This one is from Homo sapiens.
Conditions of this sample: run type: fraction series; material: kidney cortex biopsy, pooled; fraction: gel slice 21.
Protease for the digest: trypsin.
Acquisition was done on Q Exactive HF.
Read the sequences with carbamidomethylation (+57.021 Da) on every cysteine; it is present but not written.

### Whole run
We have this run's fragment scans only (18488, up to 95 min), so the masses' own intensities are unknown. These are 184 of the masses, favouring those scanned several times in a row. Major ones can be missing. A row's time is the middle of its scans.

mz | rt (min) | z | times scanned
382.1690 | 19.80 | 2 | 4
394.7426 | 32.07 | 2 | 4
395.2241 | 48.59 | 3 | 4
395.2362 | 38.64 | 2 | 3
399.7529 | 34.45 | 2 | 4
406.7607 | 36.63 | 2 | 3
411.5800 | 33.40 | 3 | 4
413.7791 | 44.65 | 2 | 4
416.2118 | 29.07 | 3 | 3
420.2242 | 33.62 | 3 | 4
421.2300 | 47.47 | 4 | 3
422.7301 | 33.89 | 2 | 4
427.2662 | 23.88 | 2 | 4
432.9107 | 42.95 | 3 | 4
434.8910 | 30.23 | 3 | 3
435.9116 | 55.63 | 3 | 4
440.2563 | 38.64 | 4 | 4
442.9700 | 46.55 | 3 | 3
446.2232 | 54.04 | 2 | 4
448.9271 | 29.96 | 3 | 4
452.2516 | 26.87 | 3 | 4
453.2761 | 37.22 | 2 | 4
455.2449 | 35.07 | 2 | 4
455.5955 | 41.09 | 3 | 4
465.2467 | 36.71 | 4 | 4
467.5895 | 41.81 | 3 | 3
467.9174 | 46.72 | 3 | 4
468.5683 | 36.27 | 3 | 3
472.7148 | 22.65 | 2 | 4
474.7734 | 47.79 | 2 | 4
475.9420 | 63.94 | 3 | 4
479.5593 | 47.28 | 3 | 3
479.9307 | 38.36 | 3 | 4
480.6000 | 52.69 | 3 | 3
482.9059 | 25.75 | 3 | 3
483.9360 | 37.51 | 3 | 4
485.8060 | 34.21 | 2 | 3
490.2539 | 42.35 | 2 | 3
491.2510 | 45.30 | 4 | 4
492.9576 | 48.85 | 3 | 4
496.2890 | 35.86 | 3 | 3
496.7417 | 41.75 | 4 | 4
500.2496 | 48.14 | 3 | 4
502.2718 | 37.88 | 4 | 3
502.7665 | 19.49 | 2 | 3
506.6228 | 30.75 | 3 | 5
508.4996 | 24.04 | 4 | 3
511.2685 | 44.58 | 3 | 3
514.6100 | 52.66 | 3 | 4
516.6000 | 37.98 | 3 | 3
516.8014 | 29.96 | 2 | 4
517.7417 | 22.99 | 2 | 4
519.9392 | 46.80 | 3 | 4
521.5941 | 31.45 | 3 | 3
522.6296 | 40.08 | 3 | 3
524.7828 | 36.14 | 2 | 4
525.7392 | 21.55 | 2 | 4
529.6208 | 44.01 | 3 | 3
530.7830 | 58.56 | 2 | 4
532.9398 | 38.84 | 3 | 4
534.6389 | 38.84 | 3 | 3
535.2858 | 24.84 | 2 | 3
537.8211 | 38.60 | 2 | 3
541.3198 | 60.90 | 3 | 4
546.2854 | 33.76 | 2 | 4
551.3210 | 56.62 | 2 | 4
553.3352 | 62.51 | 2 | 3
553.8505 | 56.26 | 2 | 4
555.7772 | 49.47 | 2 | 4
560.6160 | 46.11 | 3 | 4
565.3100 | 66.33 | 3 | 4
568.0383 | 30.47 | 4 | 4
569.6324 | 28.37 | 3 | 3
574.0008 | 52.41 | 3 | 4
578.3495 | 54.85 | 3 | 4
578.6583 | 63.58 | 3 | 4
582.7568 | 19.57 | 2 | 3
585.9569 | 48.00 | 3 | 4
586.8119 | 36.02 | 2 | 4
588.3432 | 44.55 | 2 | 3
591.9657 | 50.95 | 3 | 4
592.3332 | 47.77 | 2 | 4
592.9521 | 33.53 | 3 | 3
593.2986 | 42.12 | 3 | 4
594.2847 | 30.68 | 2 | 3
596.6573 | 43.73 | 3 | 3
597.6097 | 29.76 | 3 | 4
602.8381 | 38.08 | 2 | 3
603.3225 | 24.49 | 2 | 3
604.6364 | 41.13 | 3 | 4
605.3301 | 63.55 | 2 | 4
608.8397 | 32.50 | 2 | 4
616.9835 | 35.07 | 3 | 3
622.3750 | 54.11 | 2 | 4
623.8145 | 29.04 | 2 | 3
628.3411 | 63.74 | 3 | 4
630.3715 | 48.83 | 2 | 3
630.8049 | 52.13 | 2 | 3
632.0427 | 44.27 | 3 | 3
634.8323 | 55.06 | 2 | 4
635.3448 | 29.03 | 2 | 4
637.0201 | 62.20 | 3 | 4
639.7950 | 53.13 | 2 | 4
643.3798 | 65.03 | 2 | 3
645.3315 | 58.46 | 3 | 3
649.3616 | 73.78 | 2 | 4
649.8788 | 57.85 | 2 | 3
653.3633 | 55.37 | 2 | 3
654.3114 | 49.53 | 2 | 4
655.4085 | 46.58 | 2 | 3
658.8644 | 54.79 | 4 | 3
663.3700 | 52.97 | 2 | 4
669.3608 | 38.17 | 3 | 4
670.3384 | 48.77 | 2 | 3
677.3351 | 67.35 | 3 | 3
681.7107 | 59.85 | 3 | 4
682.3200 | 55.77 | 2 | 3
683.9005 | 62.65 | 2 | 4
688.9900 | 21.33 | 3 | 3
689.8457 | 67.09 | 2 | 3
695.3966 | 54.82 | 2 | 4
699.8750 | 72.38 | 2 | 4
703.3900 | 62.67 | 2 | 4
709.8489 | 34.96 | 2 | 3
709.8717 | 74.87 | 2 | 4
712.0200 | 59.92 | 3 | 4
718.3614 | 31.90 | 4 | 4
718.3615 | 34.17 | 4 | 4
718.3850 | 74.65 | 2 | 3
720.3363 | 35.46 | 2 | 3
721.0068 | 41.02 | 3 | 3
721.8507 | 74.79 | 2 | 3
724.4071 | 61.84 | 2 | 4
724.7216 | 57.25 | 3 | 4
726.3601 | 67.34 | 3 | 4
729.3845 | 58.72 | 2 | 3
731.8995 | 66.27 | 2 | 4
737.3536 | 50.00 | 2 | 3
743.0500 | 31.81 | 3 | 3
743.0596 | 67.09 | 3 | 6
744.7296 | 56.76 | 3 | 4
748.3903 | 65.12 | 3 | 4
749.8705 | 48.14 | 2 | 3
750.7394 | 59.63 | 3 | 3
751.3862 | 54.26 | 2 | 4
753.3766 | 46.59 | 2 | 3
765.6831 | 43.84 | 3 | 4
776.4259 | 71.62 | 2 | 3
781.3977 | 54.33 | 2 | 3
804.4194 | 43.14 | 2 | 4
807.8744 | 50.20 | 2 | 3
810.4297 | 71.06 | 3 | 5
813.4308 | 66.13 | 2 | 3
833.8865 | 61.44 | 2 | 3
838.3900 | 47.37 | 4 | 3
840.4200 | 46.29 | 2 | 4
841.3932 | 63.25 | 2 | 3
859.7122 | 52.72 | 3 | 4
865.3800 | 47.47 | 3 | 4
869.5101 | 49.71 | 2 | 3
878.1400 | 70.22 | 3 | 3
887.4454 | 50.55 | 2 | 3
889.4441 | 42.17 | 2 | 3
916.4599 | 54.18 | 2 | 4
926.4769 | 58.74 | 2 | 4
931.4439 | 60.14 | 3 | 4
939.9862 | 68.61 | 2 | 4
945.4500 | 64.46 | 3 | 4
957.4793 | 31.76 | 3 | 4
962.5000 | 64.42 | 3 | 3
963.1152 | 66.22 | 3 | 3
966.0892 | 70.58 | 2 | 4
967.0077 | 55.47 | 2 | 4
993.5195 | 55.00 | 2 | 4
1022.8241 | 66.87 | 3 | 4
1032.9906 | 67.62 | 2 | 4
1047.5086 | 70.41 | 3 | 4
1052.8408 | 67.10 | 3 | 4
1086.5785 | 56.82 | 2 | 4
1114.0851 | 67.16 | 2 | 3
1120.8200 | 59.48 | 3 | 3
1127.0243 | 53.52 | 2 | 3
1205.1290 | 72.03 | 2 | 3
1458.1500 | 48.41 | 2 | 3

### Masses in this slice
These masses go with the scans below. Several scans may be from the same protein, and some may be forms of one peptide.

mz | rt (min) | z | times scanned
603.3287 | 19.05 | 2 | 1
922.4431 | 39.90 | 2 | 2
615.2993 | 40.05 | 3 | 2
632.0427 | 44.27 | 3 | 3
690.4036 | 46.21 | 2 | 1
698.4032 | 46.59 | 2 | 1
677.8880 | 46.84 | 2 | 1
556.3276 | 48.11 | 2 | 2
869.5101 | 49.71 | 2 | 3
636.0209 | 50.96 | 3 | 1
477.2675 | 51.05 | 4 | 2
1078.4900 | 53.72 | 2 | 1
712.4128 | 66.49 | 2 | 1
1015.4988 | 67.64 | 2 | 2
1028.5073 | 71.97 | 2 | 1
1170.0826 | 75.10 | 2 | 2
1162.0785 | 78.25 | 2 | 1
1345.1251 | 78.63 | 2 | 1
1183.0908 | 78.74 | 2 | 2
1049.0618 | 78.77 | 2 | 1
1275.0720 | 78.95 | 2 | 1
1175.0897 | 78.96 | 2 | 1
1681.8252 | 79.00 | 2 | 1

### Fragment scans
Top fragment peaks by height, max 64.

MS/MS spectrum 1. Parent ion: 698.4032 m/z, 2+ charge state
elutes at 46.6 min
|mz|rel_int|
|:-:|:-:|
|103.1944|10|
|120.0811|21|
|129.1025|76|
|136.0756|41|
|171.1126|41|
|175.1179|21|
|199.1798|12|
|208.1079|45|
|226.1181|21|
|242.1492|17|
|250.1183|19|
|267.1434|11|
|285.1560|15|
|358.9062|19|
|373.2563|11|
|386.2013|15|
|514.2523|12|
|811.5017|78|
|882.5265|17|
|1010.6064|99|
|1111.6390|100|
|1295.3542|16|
Assigned peaks: y(11) = 1111.6390, y(10) = 1010.6064, y(7) = 811.5017, y(1) = 175.1179, y(8) = 882.5265, b(2) = 285.1560, b(3) = 386.2013, b(5) = 514.2523, y(3) = 373.2563, b(2)-H2O = 267.1434
Suggested sequence: (ac)-NKTGAAPIIDVVR, strong, 85%
Source protein: Large ribosomal subunit protein uL15 (RPL27A, P46776)

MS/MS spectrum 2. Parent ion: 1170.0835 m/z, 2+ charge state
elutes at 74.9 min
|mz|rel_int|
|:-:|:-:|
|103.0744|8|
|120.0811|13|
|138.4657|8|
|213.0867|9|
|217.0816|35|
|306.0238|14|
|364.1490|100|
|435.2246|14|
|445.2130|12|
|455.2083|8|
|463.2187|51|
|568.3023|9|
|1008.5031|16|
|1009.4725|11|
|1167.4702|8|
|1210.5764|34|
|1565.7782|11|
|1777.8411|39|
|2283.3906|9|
Assigned peaks: b(3) = 364.1490, b(4) = 463.2187, y(15) = 1777.8411, b(2) = 217.0816, y(10) = 1210.5764, y(8)-H2O = 1008.5031, a(4) = 435.2246, F immonium = 120.0811, b(4)-H2O = 445.2130, y(8)-NH3 = 1009.4725, y(13) = 1565.7782, internal PD = 213.0867, internal PDLE = 455.2083
Suggested sequence: SEFVVPDLELPSW(ox)LTTGNYR, very weak, 35%
Source protein: Ganglioside GM2 activator (GM2A, P17900), if the peptide is right

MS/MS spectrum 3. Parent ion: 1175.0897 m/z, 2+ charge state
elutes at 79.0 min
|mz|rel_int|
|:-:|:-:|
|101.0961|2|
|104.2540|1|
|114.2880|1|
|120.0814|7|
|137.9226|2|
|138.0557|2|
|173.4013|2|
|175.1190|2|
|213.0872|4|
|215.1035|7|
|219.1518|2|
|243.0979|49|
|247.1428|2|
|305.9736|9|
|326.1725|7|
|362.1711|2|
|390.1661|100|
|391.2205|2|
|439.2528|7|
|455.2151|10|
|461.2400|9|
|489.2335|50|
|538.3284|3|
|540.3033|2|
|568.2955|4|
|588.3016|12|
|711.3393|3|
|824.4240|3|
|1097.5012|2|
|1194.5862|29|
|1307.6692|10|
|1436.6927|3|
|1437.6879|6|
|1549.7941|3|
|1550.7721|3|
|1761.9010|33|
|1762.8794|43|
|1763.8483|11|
Assigned peaks: b(3) = 390.1661, b(4) = 489.2335, b(2) = 243.0979, y(10) = 1194.5862, b(5) = 588.3016, internal PDLE = 455.2151, y(11) = 1307.6692, a(4) = 461.2400, F immonium = 120.0814, internal PDL = 326.1725, a(2) = 215.1035, internal PDLEL = 568.2955, internal PD = 213.0872, y(6) = 711.3393, y(7) = 824.4240, y(13) = 1549.7941, internal FV = 247.1428, y(1) = 175.1190, a(3) = 362.1711
Suggested sequence: (+26)-SEFVVPDLELPSWLTTGNYR, strong, 85%
Source protein: Ganglioside GM2 activator (GM2A, P17900)

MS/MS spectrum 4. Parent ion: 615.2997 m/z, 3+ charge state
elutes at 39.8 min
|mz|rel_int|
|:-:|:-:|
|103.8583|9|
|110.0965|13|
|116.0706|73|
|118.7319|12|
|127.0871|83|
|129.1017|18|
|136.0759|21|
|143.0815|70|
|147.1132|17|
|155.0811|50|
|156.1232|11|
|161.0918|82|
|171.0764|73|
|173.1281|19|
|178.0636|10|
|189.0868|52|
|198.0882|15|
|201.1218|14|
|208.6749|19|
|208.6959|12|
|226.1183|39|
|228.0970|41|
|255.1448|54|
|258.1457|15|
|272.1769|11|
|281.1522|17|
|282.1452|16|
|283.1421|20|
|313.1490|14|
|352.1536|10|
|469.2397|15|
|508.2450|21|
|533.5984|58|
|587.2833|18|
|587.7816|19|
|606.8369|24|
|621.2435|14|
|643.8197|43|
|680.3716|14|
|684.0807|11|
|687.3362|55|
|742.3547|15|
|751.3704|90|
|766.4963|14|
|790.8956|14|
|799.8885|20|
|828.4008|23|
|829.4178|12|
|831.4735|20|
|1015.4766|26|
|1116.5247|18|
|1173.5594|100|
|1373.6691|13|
Assigned peaks: y(10) = 1173.5594, y(14)²⁺ = 751.3704, internal GP-CO = 127.0871, a(2) = 161.0918, b(2)-H2O = 171.0764, y(15)³⁺ = 533.5984, y(12)²⁺ = 687.3362, b(2) = 189.0868, internal GP = 155.0811, y(11)²⁺ = 643.8197, b(3)-H2O = 228.0970, internal PGA = 226.1183, y(8) = 1015.4766, y(16)²⁺ = 828.4008, Y immonium = 136.0759, y(8)²⁺ = 508.2450, y(15)²⁺ = 799.8885, internal GPGA = 283.1421, internal SL-CO = 173.1281, y(10)²⁺ iso1 = 587.7816, y(10)²⁺ = 587.2833, y(9) = 1116.5247, y(2) = 281.1522, y(14)-H2O²⁺ = 742.3547, internal SLG = 258.1457, y(5) = 680.3716, internal SL = 201.1218, y(15)-H2O²⁺ = 790.8956, internal TGPG = 313.1490, y(12) = 1373.6691, b(10) = 829.4178
Suggested sequence: STGPGASLGTGYDRKDYV, very strong, 99%
Source protein: Claudin-3 (CLDN3, O15551)

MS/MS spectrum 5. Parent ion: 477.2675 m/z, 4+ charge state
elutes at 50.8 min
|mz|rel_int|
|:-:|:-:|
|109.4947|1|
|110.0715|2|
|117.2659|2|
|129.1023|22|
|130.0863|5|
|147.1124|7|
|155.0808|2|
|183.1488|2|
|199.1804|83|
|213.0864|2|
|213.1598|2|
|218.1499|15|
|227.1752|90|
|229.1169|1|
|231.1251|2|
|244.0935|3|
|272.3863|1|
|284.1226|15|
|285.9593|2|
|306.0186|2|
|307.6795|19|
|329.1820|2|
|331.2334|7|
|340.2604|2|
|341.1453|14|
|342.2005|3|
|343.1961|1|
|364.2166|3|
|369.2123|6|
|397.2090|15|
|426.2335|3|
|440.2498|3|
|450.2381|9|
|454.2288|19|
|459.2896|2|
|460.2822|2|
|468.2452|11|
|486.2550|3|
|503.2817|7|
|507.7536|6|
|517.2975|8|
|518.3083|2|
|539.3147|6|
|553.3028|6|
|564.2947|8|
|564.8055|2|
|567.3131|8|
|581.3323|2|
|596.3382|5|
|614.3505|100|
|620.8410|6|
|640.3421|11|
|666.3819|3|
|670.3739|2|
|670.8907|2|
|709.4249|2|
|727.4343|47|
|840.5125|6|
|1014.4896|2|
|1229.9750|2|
Assigned peaks: y(1)-H2O = 129.1023, b(4) = 454.2288, y(2) = 218.1499, y(6) = 640.3421, y(8)²⁺ = 450.2381, y(10)²⁺ = 564.2947, b(5) = 567.3131, y(1) = 147.1124, y(5) = 503.2817, a(5) = 539.3147, y(9)²⁺ = 507.7536, y(11)²⁺ = 620.8410, y(1)-NH3 = 130.0863, y(5)-NH3 = 486.2550, a(4) = 426.2335, b(6) = 666.3819, y(3)-H2O = 329.1820, y(12)²⁺ = 670.3739, H immonium = 110.0715, a(2) = 183.1488
Suggested sequence: IPDQLVILDMKHGVEAK, very strong, 99%
Source protein: Transmembrane emp24 domain-containing protein 10 (TMED10, P49755)

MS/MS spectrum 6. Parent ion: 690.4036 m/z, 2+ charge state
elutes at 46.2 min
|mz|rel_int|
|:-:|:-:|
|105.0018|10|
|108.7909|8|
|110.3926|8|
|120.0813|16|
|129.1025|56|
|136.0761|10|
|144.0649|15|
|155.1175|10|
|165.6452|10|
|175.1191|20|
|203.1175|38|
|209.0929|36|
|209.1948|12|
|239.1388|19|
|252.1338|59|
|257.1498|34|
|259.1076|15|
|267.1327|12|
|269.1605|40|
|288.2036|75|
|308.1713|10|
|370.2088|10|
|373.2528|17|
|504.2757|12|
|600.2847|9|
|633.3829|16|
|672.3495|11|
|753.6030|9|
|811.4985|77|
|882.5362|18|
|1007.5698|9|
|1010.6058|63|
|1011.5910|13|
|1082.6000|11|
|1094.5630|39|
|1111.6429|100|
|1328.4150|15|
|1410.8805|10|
Relative to scan 1, this peptide measures about 16.00 Da lighter. Shared peaks include that scan's y(1), y(3), y(7), y(8), y(10) and y(11). Shifted by that mass: scan 1's b(2) to 269.1605, b(3) to 370.2088.
Assigned peaks: y(11) = 1111.6429, y(7) = 811.4985, y(10) = 1010.6058, b(2)-NH3 = 252.1338, b(2) = 269.1605, y(1) = 175.1191, y(8) = 882.5362, y(3) = 373.2528, b(10)²⁺ = 504.2757, b(3) = 370.2088, b(10) = 1007.5698
Suggested sequence: (+26)-NKTGAAPIIDVVR, moderate, 70%
Source protein: Large ribosomal subunit protein uL15 (RPL27A, P46776), if the peptide is right

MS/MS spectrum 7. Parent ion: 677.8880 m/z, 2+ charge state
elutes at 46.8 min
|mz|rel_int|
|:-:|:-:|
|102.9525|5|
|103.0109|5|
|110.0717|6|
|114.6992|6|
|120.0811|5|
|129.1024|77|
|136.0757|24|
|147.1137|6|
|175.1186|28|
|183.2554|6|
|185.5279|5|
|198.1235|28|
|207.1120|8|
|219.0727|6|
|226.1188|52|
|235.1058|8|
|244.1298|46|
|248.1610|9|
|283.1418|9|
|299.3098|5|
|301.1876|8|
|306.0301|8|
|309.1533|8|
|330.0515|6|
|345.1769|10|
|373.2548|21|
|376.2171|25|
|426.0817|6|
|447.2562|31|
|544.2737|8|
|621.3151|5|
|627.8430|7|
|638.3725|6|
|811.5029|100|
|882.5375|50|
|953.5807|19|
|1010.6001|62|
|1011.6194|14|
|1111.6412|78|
Compared with scan 1, this peptide measures about 41.03 Da lighter. Recurring here: scan 1's y(1), y(3), y(7), y(8), y(10) and y(11). Moved by the same mass: scan 1's b(2) to 244.1298, b(3) to 345.1769.
Assigned peaks: y(7) = 811.5029, y(11) = 1111.6412, y(10) = 1010.6001, b(2)-H2O = 226.1188, y(8) = 882.5375, b(2) = 244.1298, y(1) = 175.1186, y(3) = 373.2548, y(9) = 953.5807, b(3) = 345.1769, b(6) = 544.2737
Suggested sequence: N(deam)KTGAAPIIDVVR, strong, 95%
Source protein: Large ribosomal subunit protein uL15 (RPL27A, P46776)

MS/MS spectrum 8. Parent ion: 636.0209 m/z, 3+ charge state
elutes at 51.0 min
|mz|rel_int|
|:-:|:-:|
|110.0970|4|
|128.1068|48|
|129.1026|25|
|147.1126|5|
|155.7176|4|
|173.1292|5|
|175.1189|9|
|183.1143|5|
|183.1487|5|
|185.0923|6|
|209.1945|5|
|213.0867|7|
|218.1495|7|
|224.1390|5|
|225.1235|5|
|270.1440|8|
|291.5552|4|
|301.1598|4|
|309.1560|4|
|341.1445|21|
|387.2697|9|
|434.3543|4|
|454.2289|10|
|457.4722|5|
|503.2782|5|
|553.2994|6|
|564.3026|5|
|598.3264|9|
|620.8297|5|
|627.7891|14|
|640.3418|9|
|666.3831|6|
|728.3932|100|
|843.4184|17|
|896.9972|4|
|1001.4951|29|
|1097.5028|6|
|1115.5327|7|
Same neutral mass as scan 5, at another charge and at about the same time. The peaks in common include scan 5's b(4), b(6), y(1), y(2), y(5), y(6), y(10)²⁺ and y(11)²⁺.
Assigned peaks: y(1)-H2O = 129.1026, b(4) = 454.2289, y(6) = 640.3418, y(16)³⁺ = 598.3264, y(2) = 218.1495, b(6) = 666.3831, y(10)²⁺ = 564.3026, a(2) = 183.1487, y(1) = 147.1126, y(5) = 503.2782, y(11)²⁺ = 620.8297, y(16)²⁺ = 896.9972
Suggested sequence: IPDQLVILDMKHGVEAK, strong, 90%
Source protein: Transmembrane emp24 domain-containing protein 10 (TMED10, P49755)

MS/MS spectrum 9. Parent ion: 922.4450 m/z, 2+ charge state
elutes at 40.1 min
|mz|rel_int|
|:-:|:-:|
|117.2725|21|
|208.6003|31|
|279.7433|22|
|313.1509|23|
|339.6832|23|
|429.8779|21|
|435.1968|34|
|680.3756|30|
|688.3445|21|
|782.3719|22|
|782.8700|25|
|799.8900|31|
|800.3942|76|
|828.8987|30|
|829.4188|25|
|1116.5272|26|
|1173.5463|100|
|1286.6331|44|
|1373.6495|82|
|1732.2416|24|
The same neutral mass as scan 4, at another charge and at about the same time. Shared peaks include that scan's y(5), y(9), y(10), y(12) and y(15)²⁺.
Assigned peaks: y(10) = 1173.5463, y(12) = 1373.6495, y(11) = 1286.6331, internal YDR = 435.1968, y(15)²⁺ = 799.8900, y(5) = 680.3756, y(9) = 1116.5272, b(16)²⁺ iso1 = 782.8700, internal TGPG = 313.1509, b(16)²⁺ = 782.3719
Suggested sequence: STGPGASLGTGYDRKDYV, strong, 90%
Source protein: Claudin-3 (CLDN3, O15551)

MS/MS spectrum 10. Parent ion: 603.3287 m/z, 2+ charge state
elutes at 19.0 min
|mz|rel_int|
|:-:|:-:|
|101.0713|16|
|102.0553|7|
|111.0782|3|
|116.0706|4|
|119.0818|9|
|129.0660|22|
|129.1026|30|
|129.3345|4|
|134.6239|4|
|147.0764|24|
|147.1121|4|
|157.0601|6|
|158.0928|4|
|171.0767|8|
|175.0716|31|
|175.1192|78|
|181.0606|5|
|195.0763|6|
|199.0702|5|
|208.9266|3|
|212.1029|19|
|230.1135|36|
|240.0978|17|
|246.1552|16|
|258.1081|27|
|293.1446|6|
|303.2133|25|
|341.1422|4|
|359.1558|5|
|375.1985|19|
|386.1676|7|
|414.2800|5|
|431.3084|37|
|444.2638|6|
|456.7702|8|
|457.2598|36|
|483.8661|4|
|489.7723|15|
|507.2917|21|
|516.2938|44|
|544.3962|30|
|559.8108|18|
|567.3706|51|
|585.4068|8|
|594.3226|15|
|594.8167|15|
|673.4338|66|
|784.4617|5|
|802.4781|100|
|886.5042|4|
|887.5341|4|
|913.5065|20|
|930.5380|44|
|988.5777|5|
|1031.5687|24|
Assigned peaks: y(6) = 802.4781, y(1) = 175.1192, y(5) = 673.4338, y(7) = 930.5380, y(8)²⁺ = 516.2938, y(3) = 431.3084, internal TQ = 230.1135, y(7)-NH3²⁺ = 457.2598, b(2) = 175.0716, y(4) = 544.3962, b(3)-H2O = 258.1081, y(2) = 303.2133, a(2) = 147.0764, y(8) = 1031.5687, y(8)-H2O²⁺ = 507.2917, y(7)-NH3 = 913.5065, internal TQ-H2O = 212.1029, y(9)²⁺ = 559.8108, Q immonium = 101.0713, precursor-NH3²⁺ = 594.8167, precursor-H2O²⁺ = 594.3226, y(7)-H2O²⁺ = 456.7702, E immonium = 102.0553, b(4)-H2O = 386.1676, b(2)-H2O = 157.0601, y(3)-NH3 = 414.2800, internal TQE = 359.1558, y(6)-H2O = 784.4617, internal TQE-H2O = 341.1422, y(1)-NH3 = 158.0928
Suggested sequence: SSTQEEIKKR, very strong, 99%
Source protein: Cofilin-2 (CFL2, Q9Y281)

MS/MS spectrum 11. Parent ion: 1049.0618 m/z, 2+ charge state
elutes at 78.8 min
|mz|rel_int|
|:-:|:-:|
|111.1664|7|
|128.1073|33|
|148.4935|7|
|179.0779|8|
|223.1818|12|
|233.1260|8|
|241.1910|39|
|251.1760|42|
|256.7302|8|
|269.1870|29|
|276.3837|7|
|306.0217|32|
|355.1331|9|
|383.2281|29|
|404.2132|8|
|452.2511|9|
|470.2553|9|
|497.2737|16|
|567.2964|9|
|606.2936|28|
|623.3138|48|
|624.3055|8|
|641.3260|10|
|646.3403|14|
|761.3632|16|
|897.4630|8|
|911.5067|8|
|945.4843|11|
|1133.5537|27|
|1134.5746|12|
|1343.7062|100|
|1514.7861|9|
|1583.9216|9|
Assigned peaks: y(13) = 1343.7062, b(6)-H2O = 623.3138, b(2)-H2O = 251.1760, a(2) = 241.1910, a(1) = 128.1073, b(3) = 383.2281, b(2) = 269.1870, y(11) = 1133.5537, y(7) = 761.3632, b(4) = 497.2737, y(6) = 646.3403, y(9) = 945.4843, b(6) = 641.3260, y(11)²⁺ = 567.2964, y(4) = 404.2132, b(6)-NH3 = 624.3055
Suggested sequence: (ac)-ILNNSGLPITSAIDLEDAAK, strong, 90%
Source protein: Succinate--CoA ligase [GDP-forming] subunit beta, mitochondrial (SUCLG2, Q96I99)

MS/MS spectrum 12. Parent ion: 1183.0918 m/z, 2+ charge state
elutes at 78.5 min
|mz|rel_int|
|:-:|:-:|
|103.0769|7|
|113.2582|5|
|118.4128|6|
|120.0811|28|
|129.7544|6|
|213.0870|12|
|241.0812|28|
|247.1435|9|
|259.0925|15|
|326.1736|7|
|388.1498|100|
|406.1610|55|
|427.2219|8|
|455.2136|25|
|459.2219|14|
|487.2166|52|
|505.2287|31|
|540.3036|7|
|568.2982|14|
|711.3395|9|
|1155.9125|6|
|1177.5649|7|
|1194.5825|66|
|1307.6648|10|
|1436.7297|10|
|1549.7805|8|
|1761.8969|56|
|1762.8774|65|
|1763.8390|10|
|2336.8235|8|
Assigned peaks: b(3)-H2O = 388.1498, y(10) = 1194.5825, y(15) = 1761.8969, b(3) = 406.1610, b(4)-H2O = 487.2166, b(4) = 505.2287, b(2)-H2O = 241.0812, F immonium = 120.0811, internal PDLE = 455.2136, b(2) = 259.0925, internal PDLEL = 568.2982, internal PD = 213.0870, y(12) = 1436.7297, y(11) = 1307.6648, internal FV = 247.1435, y(6) = 711.3395, y(13) = 1549.7805, y(10)-NH3 = 1177.5649
Suggested sequence: (ac)-SEFVVPDLELPSWLTTGNYR, very weak, 35%
Source protein: Ganglioside GM2 activator (GM2A, P17900), if the peptide is right

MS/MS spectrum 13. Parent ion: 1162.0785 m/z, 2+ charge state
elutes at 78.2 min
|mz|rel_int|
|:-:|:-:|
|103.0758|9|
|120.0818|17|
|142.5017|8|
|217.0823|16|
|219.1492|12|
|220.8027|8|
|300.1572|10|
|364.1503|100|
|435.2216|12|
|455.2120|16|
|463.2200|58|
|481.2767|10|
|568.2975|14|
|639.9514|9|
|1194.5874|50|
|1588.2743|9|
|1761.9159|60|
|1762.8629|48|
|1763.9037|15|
Compared with scan 3, the neutral mass is about 26.02 Da lighter. Recurring here: scan 3's y(10). Shifted by that mass: that scan's b(2) to 217.0823, b(3) to 364.1503, b(4) to 463.2200.
Assigned peaks: b(3) = 364.1503, b(4) = 463.2200, y(10) = 1194.5874, F immonium = 120.0818, internal PDLE = 455.2120, b(2) = 217.0823, internal PDLEL = 568.2975, a(4) = 435.2216
Suggested sequence: SEFVVPDLELPSWLTTGNYR, weak, 60%
Source protein: Ganglioside GM2 activator (GM2A, P17900), if the peptide is right

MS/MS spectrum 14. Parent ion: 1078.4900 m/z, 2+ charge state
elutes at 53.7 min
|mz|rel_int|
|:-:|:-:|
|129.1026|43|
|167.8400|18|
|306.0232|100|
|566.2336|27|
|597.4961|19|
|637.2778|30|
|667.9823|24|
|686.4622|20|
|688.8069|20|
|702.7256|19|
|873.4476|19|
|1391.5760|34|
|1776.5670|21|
Assigned peaks: y(1)-H2O = 129.1026, y(11) = 1391.5760, y(5) = 637.2778, y(4) = 566.2336
Suggested sequence: YSTN(deam)GKITFDDYIACCVK, weak, 55%
Source protein: Sorcin (SRI, P30626), if the peptide is right

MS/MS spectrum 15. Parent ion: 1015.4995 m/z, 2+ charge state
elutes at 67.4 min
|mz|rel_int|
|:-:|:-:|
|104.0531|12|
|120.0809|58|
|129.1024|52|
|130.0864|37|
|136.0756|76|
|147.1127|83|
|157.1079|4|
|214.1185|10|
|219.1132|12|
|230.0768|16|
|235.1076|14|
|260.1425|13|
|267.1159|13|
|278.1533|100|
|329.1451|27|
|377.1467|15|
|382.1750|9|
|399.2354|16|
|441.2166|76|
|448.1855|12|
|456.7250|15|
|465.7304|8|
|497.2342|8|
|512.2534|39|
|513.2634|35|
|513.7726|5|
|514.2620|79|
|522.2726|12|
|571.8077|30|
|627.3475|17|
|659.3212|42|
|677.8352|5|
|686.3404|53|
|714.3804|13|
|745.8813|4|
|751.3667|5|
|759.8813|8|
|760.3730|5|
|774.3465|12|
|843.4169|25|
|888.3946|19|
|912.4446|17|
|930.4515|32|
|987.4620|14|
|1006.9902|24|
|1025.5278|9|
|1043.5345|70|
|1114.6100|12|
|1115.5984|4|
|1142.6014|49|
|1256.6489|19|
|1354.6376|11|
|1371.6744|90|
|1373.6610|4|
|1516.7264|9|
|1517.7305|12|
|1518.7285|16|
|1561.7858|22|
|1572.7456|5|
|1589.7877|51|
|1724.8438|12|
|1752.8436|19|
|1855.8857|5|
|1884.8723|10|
Assigned peaks: y(2) = 278.1533, b(12) = 1371.6744, y(1) = 147.1127, b(4) = 514.2620, Y immonium = 136.0756, y(3) = 441.2166, b(9) = 1043.5345, F immonium = 120.0809, b(12)²⁺ = 686.3404, y(1)-H2O = 129.1024, b(14) = 1589.7877, b(10) = 1142.6014, y(5) = 659.3212, y(4) = 512.2534, y(1)-NH3 = 130.0864, b(9)-H2O²⁺ = 513.2634, b(8) = 930.4515, b(10)²⁺ = 571.8077, internal VND = 329.1451, b(7) = 843.4169, precursor-NH3²⁺ = 1006.9902, a(14) = 1561.7858, y(7) = 888.3946, b(15) = 1752.8436, b(11) = 1256.6489, b(5) = 627.3475, b(8)-H2O = 912.4446, y(13) iso2 = 1518.7285, b(3) = 399.2354, internal ND = 230.0768, internal NDF = 377.1467, b(8)-H2O²⁺ = 456.7250, y(8) = 987.4620, internal AY = 235.1076, b(6) = 714.3804, y(2)-H2O = 260.1425, b(9)²⁺ = 522.2726, a(10) = 1114.6100, internal FA = 219.1132, internal NDFA = 448.1855, M immonium = 104.0531, a(15) = 1724.8438, y(13) iso1 = 1517.7305, y(6) = 774.3465, b(12)-NH3 = 1354.6376, internal VN = 214.1185, y(13) = 1516.7264, b(9)-H2O = 1025.5278, internal FAY = 382.1750, b(4)-NH3 = 497.2342, b(8)²⁺ = 465.7304, b(13)²⁺ = 759.8813, y(16)-H2O = 1855.8857, b(14)-NH3 = 1572.7456, b(13)-NH3²⁺ = 751.3667
Suggested sequence: RLEDLSESIVNDFAYMK, very strong, 99%
Source protein: Transmembrane emp24 domain-containing protein 10 (TMED10, P49755)

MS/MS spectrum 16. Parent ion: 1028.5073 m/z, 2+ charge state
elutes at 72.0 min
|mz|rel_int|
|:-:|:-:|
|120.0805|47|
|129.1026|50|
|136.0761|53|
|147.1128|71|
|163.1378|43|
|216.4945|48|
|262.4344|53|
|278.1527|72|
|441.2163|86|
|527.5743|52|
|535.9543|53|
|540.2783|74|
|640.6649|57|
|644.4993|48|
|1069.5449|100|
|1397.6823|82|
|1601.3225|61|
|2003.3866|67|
Assigned peaks: b(9) = 1069.5449, y(3) = 441.2163, b(12) = 1397.6823, b(4) = 540.2783, y(2) = 278.1527, y(1) = 147.1128, Y immonium = 136.0761, y(1)-H2O = 129.1026, F immonium = 120.0805
Suggested sequence: (+26)-RLEDLSESIVNDFAYMK, very weak, 35%
Source protein: Transmembrane emp24 domain-containing protein 10 (TMED10, P49755), if the peptide is right

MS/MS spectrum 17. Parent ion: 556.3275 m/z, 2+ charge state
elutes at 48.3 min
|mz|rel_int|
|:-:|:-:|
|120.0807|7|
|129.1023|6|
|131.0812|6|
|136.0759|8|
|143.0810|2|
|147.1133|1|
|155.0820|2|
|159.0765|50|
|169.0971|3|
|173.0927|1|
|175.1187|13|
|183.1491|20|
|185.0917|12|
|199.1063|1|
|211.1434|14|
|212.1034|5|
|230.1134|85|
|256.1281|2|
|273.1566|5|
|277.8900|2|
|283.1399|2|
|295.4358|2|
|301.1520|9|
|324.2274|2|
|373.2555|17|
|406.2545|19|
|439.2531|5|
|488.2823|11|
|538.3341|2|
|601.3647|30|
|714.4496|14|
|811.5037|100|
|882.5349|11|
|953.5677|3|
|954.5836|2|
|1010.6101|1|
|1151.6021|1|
Against scan 7, this peptide measures about 243.12 Da lighter. The peaks in common include that scan's y(1), y(3), y(7), y(8) and y(9). Shifted by that mass: scan 7's b(6) to 301.1520 (b(4) here).
Assigned peaks: y(7) = 811.5037, b(3) = 230.1134, b(2) = 159.0765, y(5) = 601.3647, internal PI-CO = 183.1491, y(7)²⁺ = 406.2545, y(3) = 373.2555, y(6) = 714.4496, internal PI = 211.1434, y(1) = 175.1187, y(4) = 488.2823, y(8) = 882.5349, b(4) = 301.1520, a(2) = 131.0812, internal PIID = 439.2531, b(3)-H2O = 212.1034, a(4) = 273.1566, internal AP = 169.0971, y(9) = 953.5677, b(4)-H2O = 283.1399, internal PII = 324.2274, internal AA = 143.0810
Suggested sequence: TGAAPIIDVVR, very strong, 99%
Source protein: Large ribosomal subunit protein uL15 (RPL27A, P46776)

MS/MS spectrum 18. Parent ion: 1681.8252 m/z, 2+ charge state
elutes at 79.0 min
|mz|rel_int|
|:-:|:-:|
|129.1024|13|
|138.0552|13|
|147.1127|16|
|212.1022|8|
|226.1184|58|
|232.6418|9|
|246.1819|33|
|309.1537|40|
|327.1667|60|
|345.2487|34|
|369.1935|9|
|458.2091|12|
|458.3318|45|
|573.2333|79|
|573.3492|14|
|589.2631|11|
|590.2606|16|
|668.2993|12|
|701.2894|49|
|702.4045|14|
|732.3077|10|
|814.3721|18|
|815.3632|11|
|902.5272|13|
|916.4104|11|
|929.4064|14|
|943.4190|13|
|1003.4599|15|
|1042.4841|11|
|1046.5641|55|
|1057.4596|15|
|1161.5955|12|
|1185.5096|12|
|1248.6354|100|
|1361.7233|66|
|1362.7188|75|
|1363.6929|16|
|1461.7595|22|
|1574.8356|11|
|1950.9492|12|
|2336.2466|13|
Assigned peaks: y(12) = 1248.6354, internal PQTMD = 573.2333, y(13) iso1 = 1362.7188, y(13) = 1361.7233, internal PQT = 327.1667, internal PQ = 226.1184, y(10) = 1046.5641, internal PQTMDQ = 701.2894, y(4) = 458.3318, internal PQT-H2O = 309.1537, y(3) = 345.2487, y(2) = 246.1819, y(1) = 147.1127, b(8) = 929.4064, y(6) = 702.4045, y(5) = 573.3492, y(8) = 902.5272, y(1)-H2O = 129.1024, b(6)-H2O = 668.2993, y(11) = 1161.5955, internal PQTM = 458.2091, b(9) = 1042.4841
Suggested sequence: DLPQTMDQIQDQFNDLVISDGSSLEDLVVK, strong, 90%
Source protein: Polyadenylate-binding protein-interacting protein 2 (PAIP2, Q9BPZ3)

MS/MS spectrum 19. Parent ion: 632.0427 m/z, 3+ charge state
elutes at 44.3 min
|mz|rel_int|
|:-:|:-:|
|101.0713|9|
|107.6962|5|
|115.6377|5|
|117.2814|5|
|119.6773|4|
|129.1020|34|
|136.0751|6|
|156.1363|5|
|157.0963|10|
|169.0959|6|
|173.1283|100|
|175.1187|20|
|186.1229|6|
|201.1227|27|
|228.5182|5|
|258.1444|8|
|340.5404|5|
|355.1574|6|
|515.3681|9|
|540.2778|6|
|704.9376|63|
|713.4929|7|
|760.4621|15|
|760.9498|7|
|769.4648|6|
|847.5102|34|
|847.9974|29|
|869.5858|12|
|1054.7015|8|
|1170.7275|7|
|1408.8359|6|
Assigned peaks: a(2) = 173.1283, y(14)²⁺ = 704.9376, internal VG-CO = 129.1020, y(17)²⁺ = 847.5102, b(2) = 201.1227, y(1) = 175.1187, y(15)-H2O²⁺ = 760.4621, y(8) = 869.5858, internal VG = 157.0963, y(4) = 515.3681, b(3) = 258.1444, y(10) = 1054.7015, y(6) = 713.4929, y(15)-NH3²⁺ = 760.9498, internal PA = 169.0959, y(14) = 1408.8359, internal PAADGK = 540.2778, y(15)²⁺ = 769.4648, internal GK = 186.1229
Suggested sequence: TVGVEPAADGKGVVVVIKR, very strong, 99%
Source protein: Large ribosomal subunit protein eL28 (RPL28, P46779)

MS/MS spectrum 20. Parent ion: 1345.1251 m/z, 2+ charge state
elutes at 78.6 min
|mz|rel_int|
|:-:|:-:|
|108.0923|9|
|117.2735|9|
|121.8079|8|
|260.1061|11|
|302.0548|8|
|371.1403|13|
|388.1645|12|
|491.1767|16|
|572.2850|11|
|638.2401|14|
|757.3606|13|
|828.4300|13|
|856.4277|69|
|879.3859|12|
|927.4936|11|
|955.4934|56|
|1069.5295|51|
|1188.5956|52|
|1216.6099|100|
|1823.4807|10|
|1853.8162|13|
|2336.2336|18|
Assigned peaks: b(11) = 1216.6099, b(8) = 856.4277, b(9) = 955.4934, b(10) = 1069.5295, internal PYDD = 491.1767, a(8) = 828.4300, b(7) = 757.3606, b(16) = 1853.8162, internal QCV = 388.1645, b(5) = 572.2850, internal CV = 260.1061
Suggested sequence: RDTAQQGVVNFPYDDFIQCVMSV, strong, 90%
Source protein: Sorcin (SRI, P30626)

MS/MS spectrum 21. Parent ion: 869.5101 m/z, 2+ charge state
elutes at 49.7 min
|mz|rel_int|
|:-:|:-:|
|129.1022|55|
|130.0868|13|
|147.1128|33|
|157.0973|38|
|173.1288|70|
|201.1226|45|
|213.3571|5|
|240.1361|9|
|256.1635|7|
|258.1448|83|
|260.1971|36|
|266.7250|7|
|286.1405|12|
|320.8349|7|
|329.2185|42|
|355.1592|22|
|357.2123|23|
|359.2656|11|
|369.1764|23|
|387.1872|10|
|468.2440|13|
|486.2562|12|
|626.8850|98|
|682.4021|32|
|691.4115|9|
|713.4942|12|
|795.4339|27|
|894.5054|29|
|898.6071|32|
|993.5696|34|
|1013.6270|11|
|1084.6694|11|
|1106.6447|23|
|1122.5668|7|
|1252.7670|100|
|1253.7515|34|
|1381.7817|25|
Against scan 19, the neutral mass is about 156.10 Da lighter. Shared peaks include scan 19's b(2) and b(3). Shifted by that mass, divided by the ion's charge: that scan's y(4) to 359.2656 (y(3) here), y(8) to 713.4942 (y(7) here), y(10) to 898.6071 (y(9) here), y(14)²⁺ to 626.8850 (y(13)²⁺ here), y(15)²⁺ to 691.4115 (y(14)²⁺ here).
Assigned peaks: y(13) = 1252.7670, y(13)²⁺ = 626.8850, b(3) = 258.1448, a(2) = 173.1288, y(1)-H2O = 129.1022, b(2) = 201.1226, a(4) = 329.2185, internal VG = 157.0973, y(2) = 260.1971, y(1) = 147.1128, y(14)-H2O²⁺ = 682.4021, y(9) = 898.6071, y(14) = 1381.7817, b(4) = 357.2123, internal EPAA = 369.1764, internal PAAD = 355.1592, y(1)-NH3 = 130.0868, b(5)-H2O = 468.2440, b(5) = 486.2562, internal GVE = 286.1405, y(7) = 713.4942, y(3) = 359.2656, y(11) = 1084.6694, y(10) = 1013.6270, y(14)²⁺ = 691.4115, b(3)-H2O = 240.1361, internal VGV = 256.1635
Suggested sequence: TVGVEPAADGKGVVVVIK, very strong, 99%
Source protein: Large ribosomal subunit protein eL28 (RPL28, P46779)

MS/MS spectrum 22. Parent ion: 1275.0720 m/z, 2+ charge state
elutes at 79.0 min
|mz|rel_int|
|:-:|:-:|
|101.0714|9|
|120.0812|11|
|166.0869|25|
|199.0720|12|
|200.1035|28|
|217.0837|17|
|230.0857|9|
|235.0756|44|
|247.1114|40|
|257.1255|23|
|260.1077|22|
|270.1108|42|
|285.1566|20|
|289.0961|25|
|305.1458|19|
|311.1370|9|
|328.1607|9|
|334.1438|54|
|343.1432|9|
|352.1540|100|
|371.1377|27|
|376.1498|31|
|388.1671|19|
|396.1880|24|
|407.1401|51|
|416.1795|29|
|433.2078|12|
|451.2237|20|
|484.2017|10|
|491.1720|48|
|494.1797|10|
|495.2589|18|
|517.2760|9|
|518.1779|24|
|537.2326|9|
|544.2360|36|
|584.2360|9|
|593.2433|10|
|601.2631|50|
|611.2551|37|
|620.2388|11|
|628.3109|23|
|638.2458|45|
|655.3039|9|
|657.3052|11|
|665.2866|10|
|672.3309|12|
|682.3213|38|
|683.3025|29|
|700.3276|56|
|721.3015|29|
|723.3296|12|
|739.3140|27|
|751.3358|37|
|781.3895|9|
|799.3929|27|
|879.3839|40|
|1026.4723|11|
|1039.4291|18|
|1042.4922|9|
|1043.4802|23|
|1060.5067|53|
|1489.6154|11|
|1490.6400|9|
Assigned peaks: y(3) = 352.1540, b(7) = 700.3276, y(3)-H2O = 334.1438, b(10) = 1060.5067, internal CVM(ox) = 407.1401, b(6) = 601.2631, internal PYDDF = 638.2458, internal M(ox)S = 235.0756, b(3)-H2O = 270.1108, internal VM(ox) = 247.1114, b(7)-H2O = 682.3213, internal PYDDFI = 751.3358, y(5) = 611.2551, b(5) = 544.2360, internal PYD = 376.1498, b(7)-NH3 = 683.3025, y(6)-H2O = 721.3015, b(4) = 416.1795, internal AQ = 200.1035, y(6) = 739.3140, b(8) = 799.3929, internal QC = 289.0961, b(10)-NH3 = 1043.4802, internal QQ = 257.1255, internal CV = 260.1077, internal QGV = 285.1566, y(4) = 451.2237, internal QCV = 388.1671, b(2) = 217.0837, y(4)-H2O = 433.2078, a(7) = 672.3309, b(2)-H2O = 199.0720, F immonium = 120.0812, y(5)-H2O = 593.2433, internal AQQ = 328.1607, b(8)-H2O = 781.3895, b(6)-NH3 = 584.2360, b(10)-H2O = 1042.4922, Q immonium = 101.0714
Suggested sequence: DTAQQGVVNFPYDDFIQCVM(ox)SV, very strong, 99%
Source protein: Sorcin (SRI, P30626)

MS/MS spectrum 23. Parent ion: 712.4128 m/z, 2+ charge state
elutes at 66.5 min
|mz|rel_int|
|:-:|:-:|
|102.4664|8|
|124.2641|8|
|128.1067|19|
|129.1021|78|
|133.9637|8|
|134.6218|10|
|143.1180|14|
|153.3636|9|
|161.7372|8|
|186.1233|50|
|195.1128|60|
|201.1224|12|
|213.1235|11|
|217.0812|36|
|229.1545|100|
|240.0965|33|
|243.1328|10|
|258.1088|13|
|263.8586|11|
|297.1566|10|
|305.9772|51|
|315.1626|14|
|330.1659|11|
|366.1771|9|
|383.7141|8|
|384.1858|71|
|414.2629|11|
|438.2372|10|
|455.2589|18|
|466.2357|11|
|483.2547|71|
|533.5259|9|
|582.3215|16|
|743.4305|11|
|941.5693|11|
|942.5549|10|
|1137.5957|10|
Assigned peaks: y(2) = 229.1545, b(5) = 483.2547, b(4) = 384.1858, b(2)-H2O = 195.1128, internal GK = 186.1233, a(1) = 128.1067, a(5) = 455.2589, b(6) = 582.3215, internal SL = 201.1224, b(2) = 213.1235, internal SLE = 330.1659, y(7) = 743.4305, y(9) = 941.5693, b(5)-NH3 = 466.2357, y(4) = 414.2629, internal LE = 243.1328, b(4)-H2O = 366.1771
Suggested sequence: (ac)-LGGNVVVSLEGKPL, strong, 85%
Source protein: Cofilin-2 (CFL2, Q9Y281)

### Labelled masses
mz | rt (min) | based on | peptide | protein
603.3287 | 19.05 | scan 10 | SSTQEEIKKR | CFL2
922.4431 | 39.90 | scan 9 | STGPGASLGTGYDRKDYV | CLDN3
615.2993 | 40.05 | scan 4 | STGPGASLGTGYDRKDYV | CLDN3
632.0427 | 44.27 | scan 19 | TVGVEPAADGKGVVVVIKR | RPL28
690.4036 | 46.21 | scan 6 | (+26)-NKTGAAPIIDVVR (uncertain) | RPL27A, if the peptide is right
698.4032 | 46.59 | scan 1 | (ac)-NKTGAAPIIDVVR | RPL27A
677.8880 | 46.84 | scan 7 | N(deam)KTGAAPIIDVVR | RPL27A
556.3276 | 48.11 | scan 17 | TGAAPIIDVVR | RPL27A
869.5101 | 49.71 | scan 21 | TVGVEPAADGKGVVVVIK | RPL28
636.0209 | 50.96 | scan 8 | IPDQLVILDMKHGVEAK | TMED10
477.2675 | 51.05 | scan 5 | IPDQLVILDMKHGVEAK | TMED10
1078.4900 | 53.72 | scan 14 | YSTN(deam)GKITFDDYIACCVK (uncertain) | SRI, if the peptide is right
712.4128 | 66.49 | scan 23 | (ac)-LGGNVVVSLEGKPL | CFL2
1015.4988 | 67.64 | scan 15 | RLEDLSESIVNDFAYMK | TMED10
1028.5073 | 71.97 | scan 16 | (+26)-RLEDLSESIVNDFAYMK (only a guess) | TMED10, if the peptide is right
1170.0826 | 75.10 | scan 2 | SEFVVPDLELPSW(ox)LTTGNYR (only a guess) | GM2A, if the peptide is right
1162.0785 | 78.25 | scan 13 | SEFVVPDLELPSWLTTGNYR (uncertain) | GM2A, if the peptide is right
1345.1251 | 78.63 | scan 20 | RDTAQQGVVNFPYDDFIQCVMSV | SRI
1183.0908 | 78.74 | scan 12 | (ac)-SEFVVPDLELPSWLTTGNYR (only a guess) | GM2A, if the peptide is right
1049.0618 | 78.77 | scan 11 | (ac)-ILNNSGLPITSAIDLEDAAK | SUCLG2
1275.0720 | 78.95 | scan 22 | DTAQQGVVNFPYDDFIQCVM(ox)SV | SRI
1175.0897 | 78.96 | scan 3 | (+26)-SEFVVPDLELPSWLTTGNYR | GM2A
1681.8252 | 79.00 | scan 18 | DLPQTMDQIQDQFNDLVISDGSSLEDLVVK | PAIP2

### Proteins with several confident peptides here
- Scans 1, 7 and 17: 2 peptides of Large ribosomal subunit protein uL15 (RPL27A, P46776). These scans cover residues 93-105 of its 148 residues. Scan 6 may belong here too.
- Scans 5, 8 and 15: 2 peptides of Transmembrane emp24 domain-containing protein 10 (TMED10, P49755). These scans cover residues 117-133 and 153-169 of its 219 residues. Scan 16 may belong here too.
- Scans 10 and 23: 2 peptides of Cofilin-2 (CFL2, Q9Y281). These scans cover residues 23-32 and 153-166 of its 166 residues.
- Scans 19 and 21: 2 peptides of Large ribosomal subunit protein eL28 (RPL28, P46779). These scans cover residues 48-66 of its 137 residues.
- Scans 20 and 22: 2 peptides of Sorcin (SRI, P30626). These scans cover residues 176-198 of its 198 residues. Scan 14 may belong here too.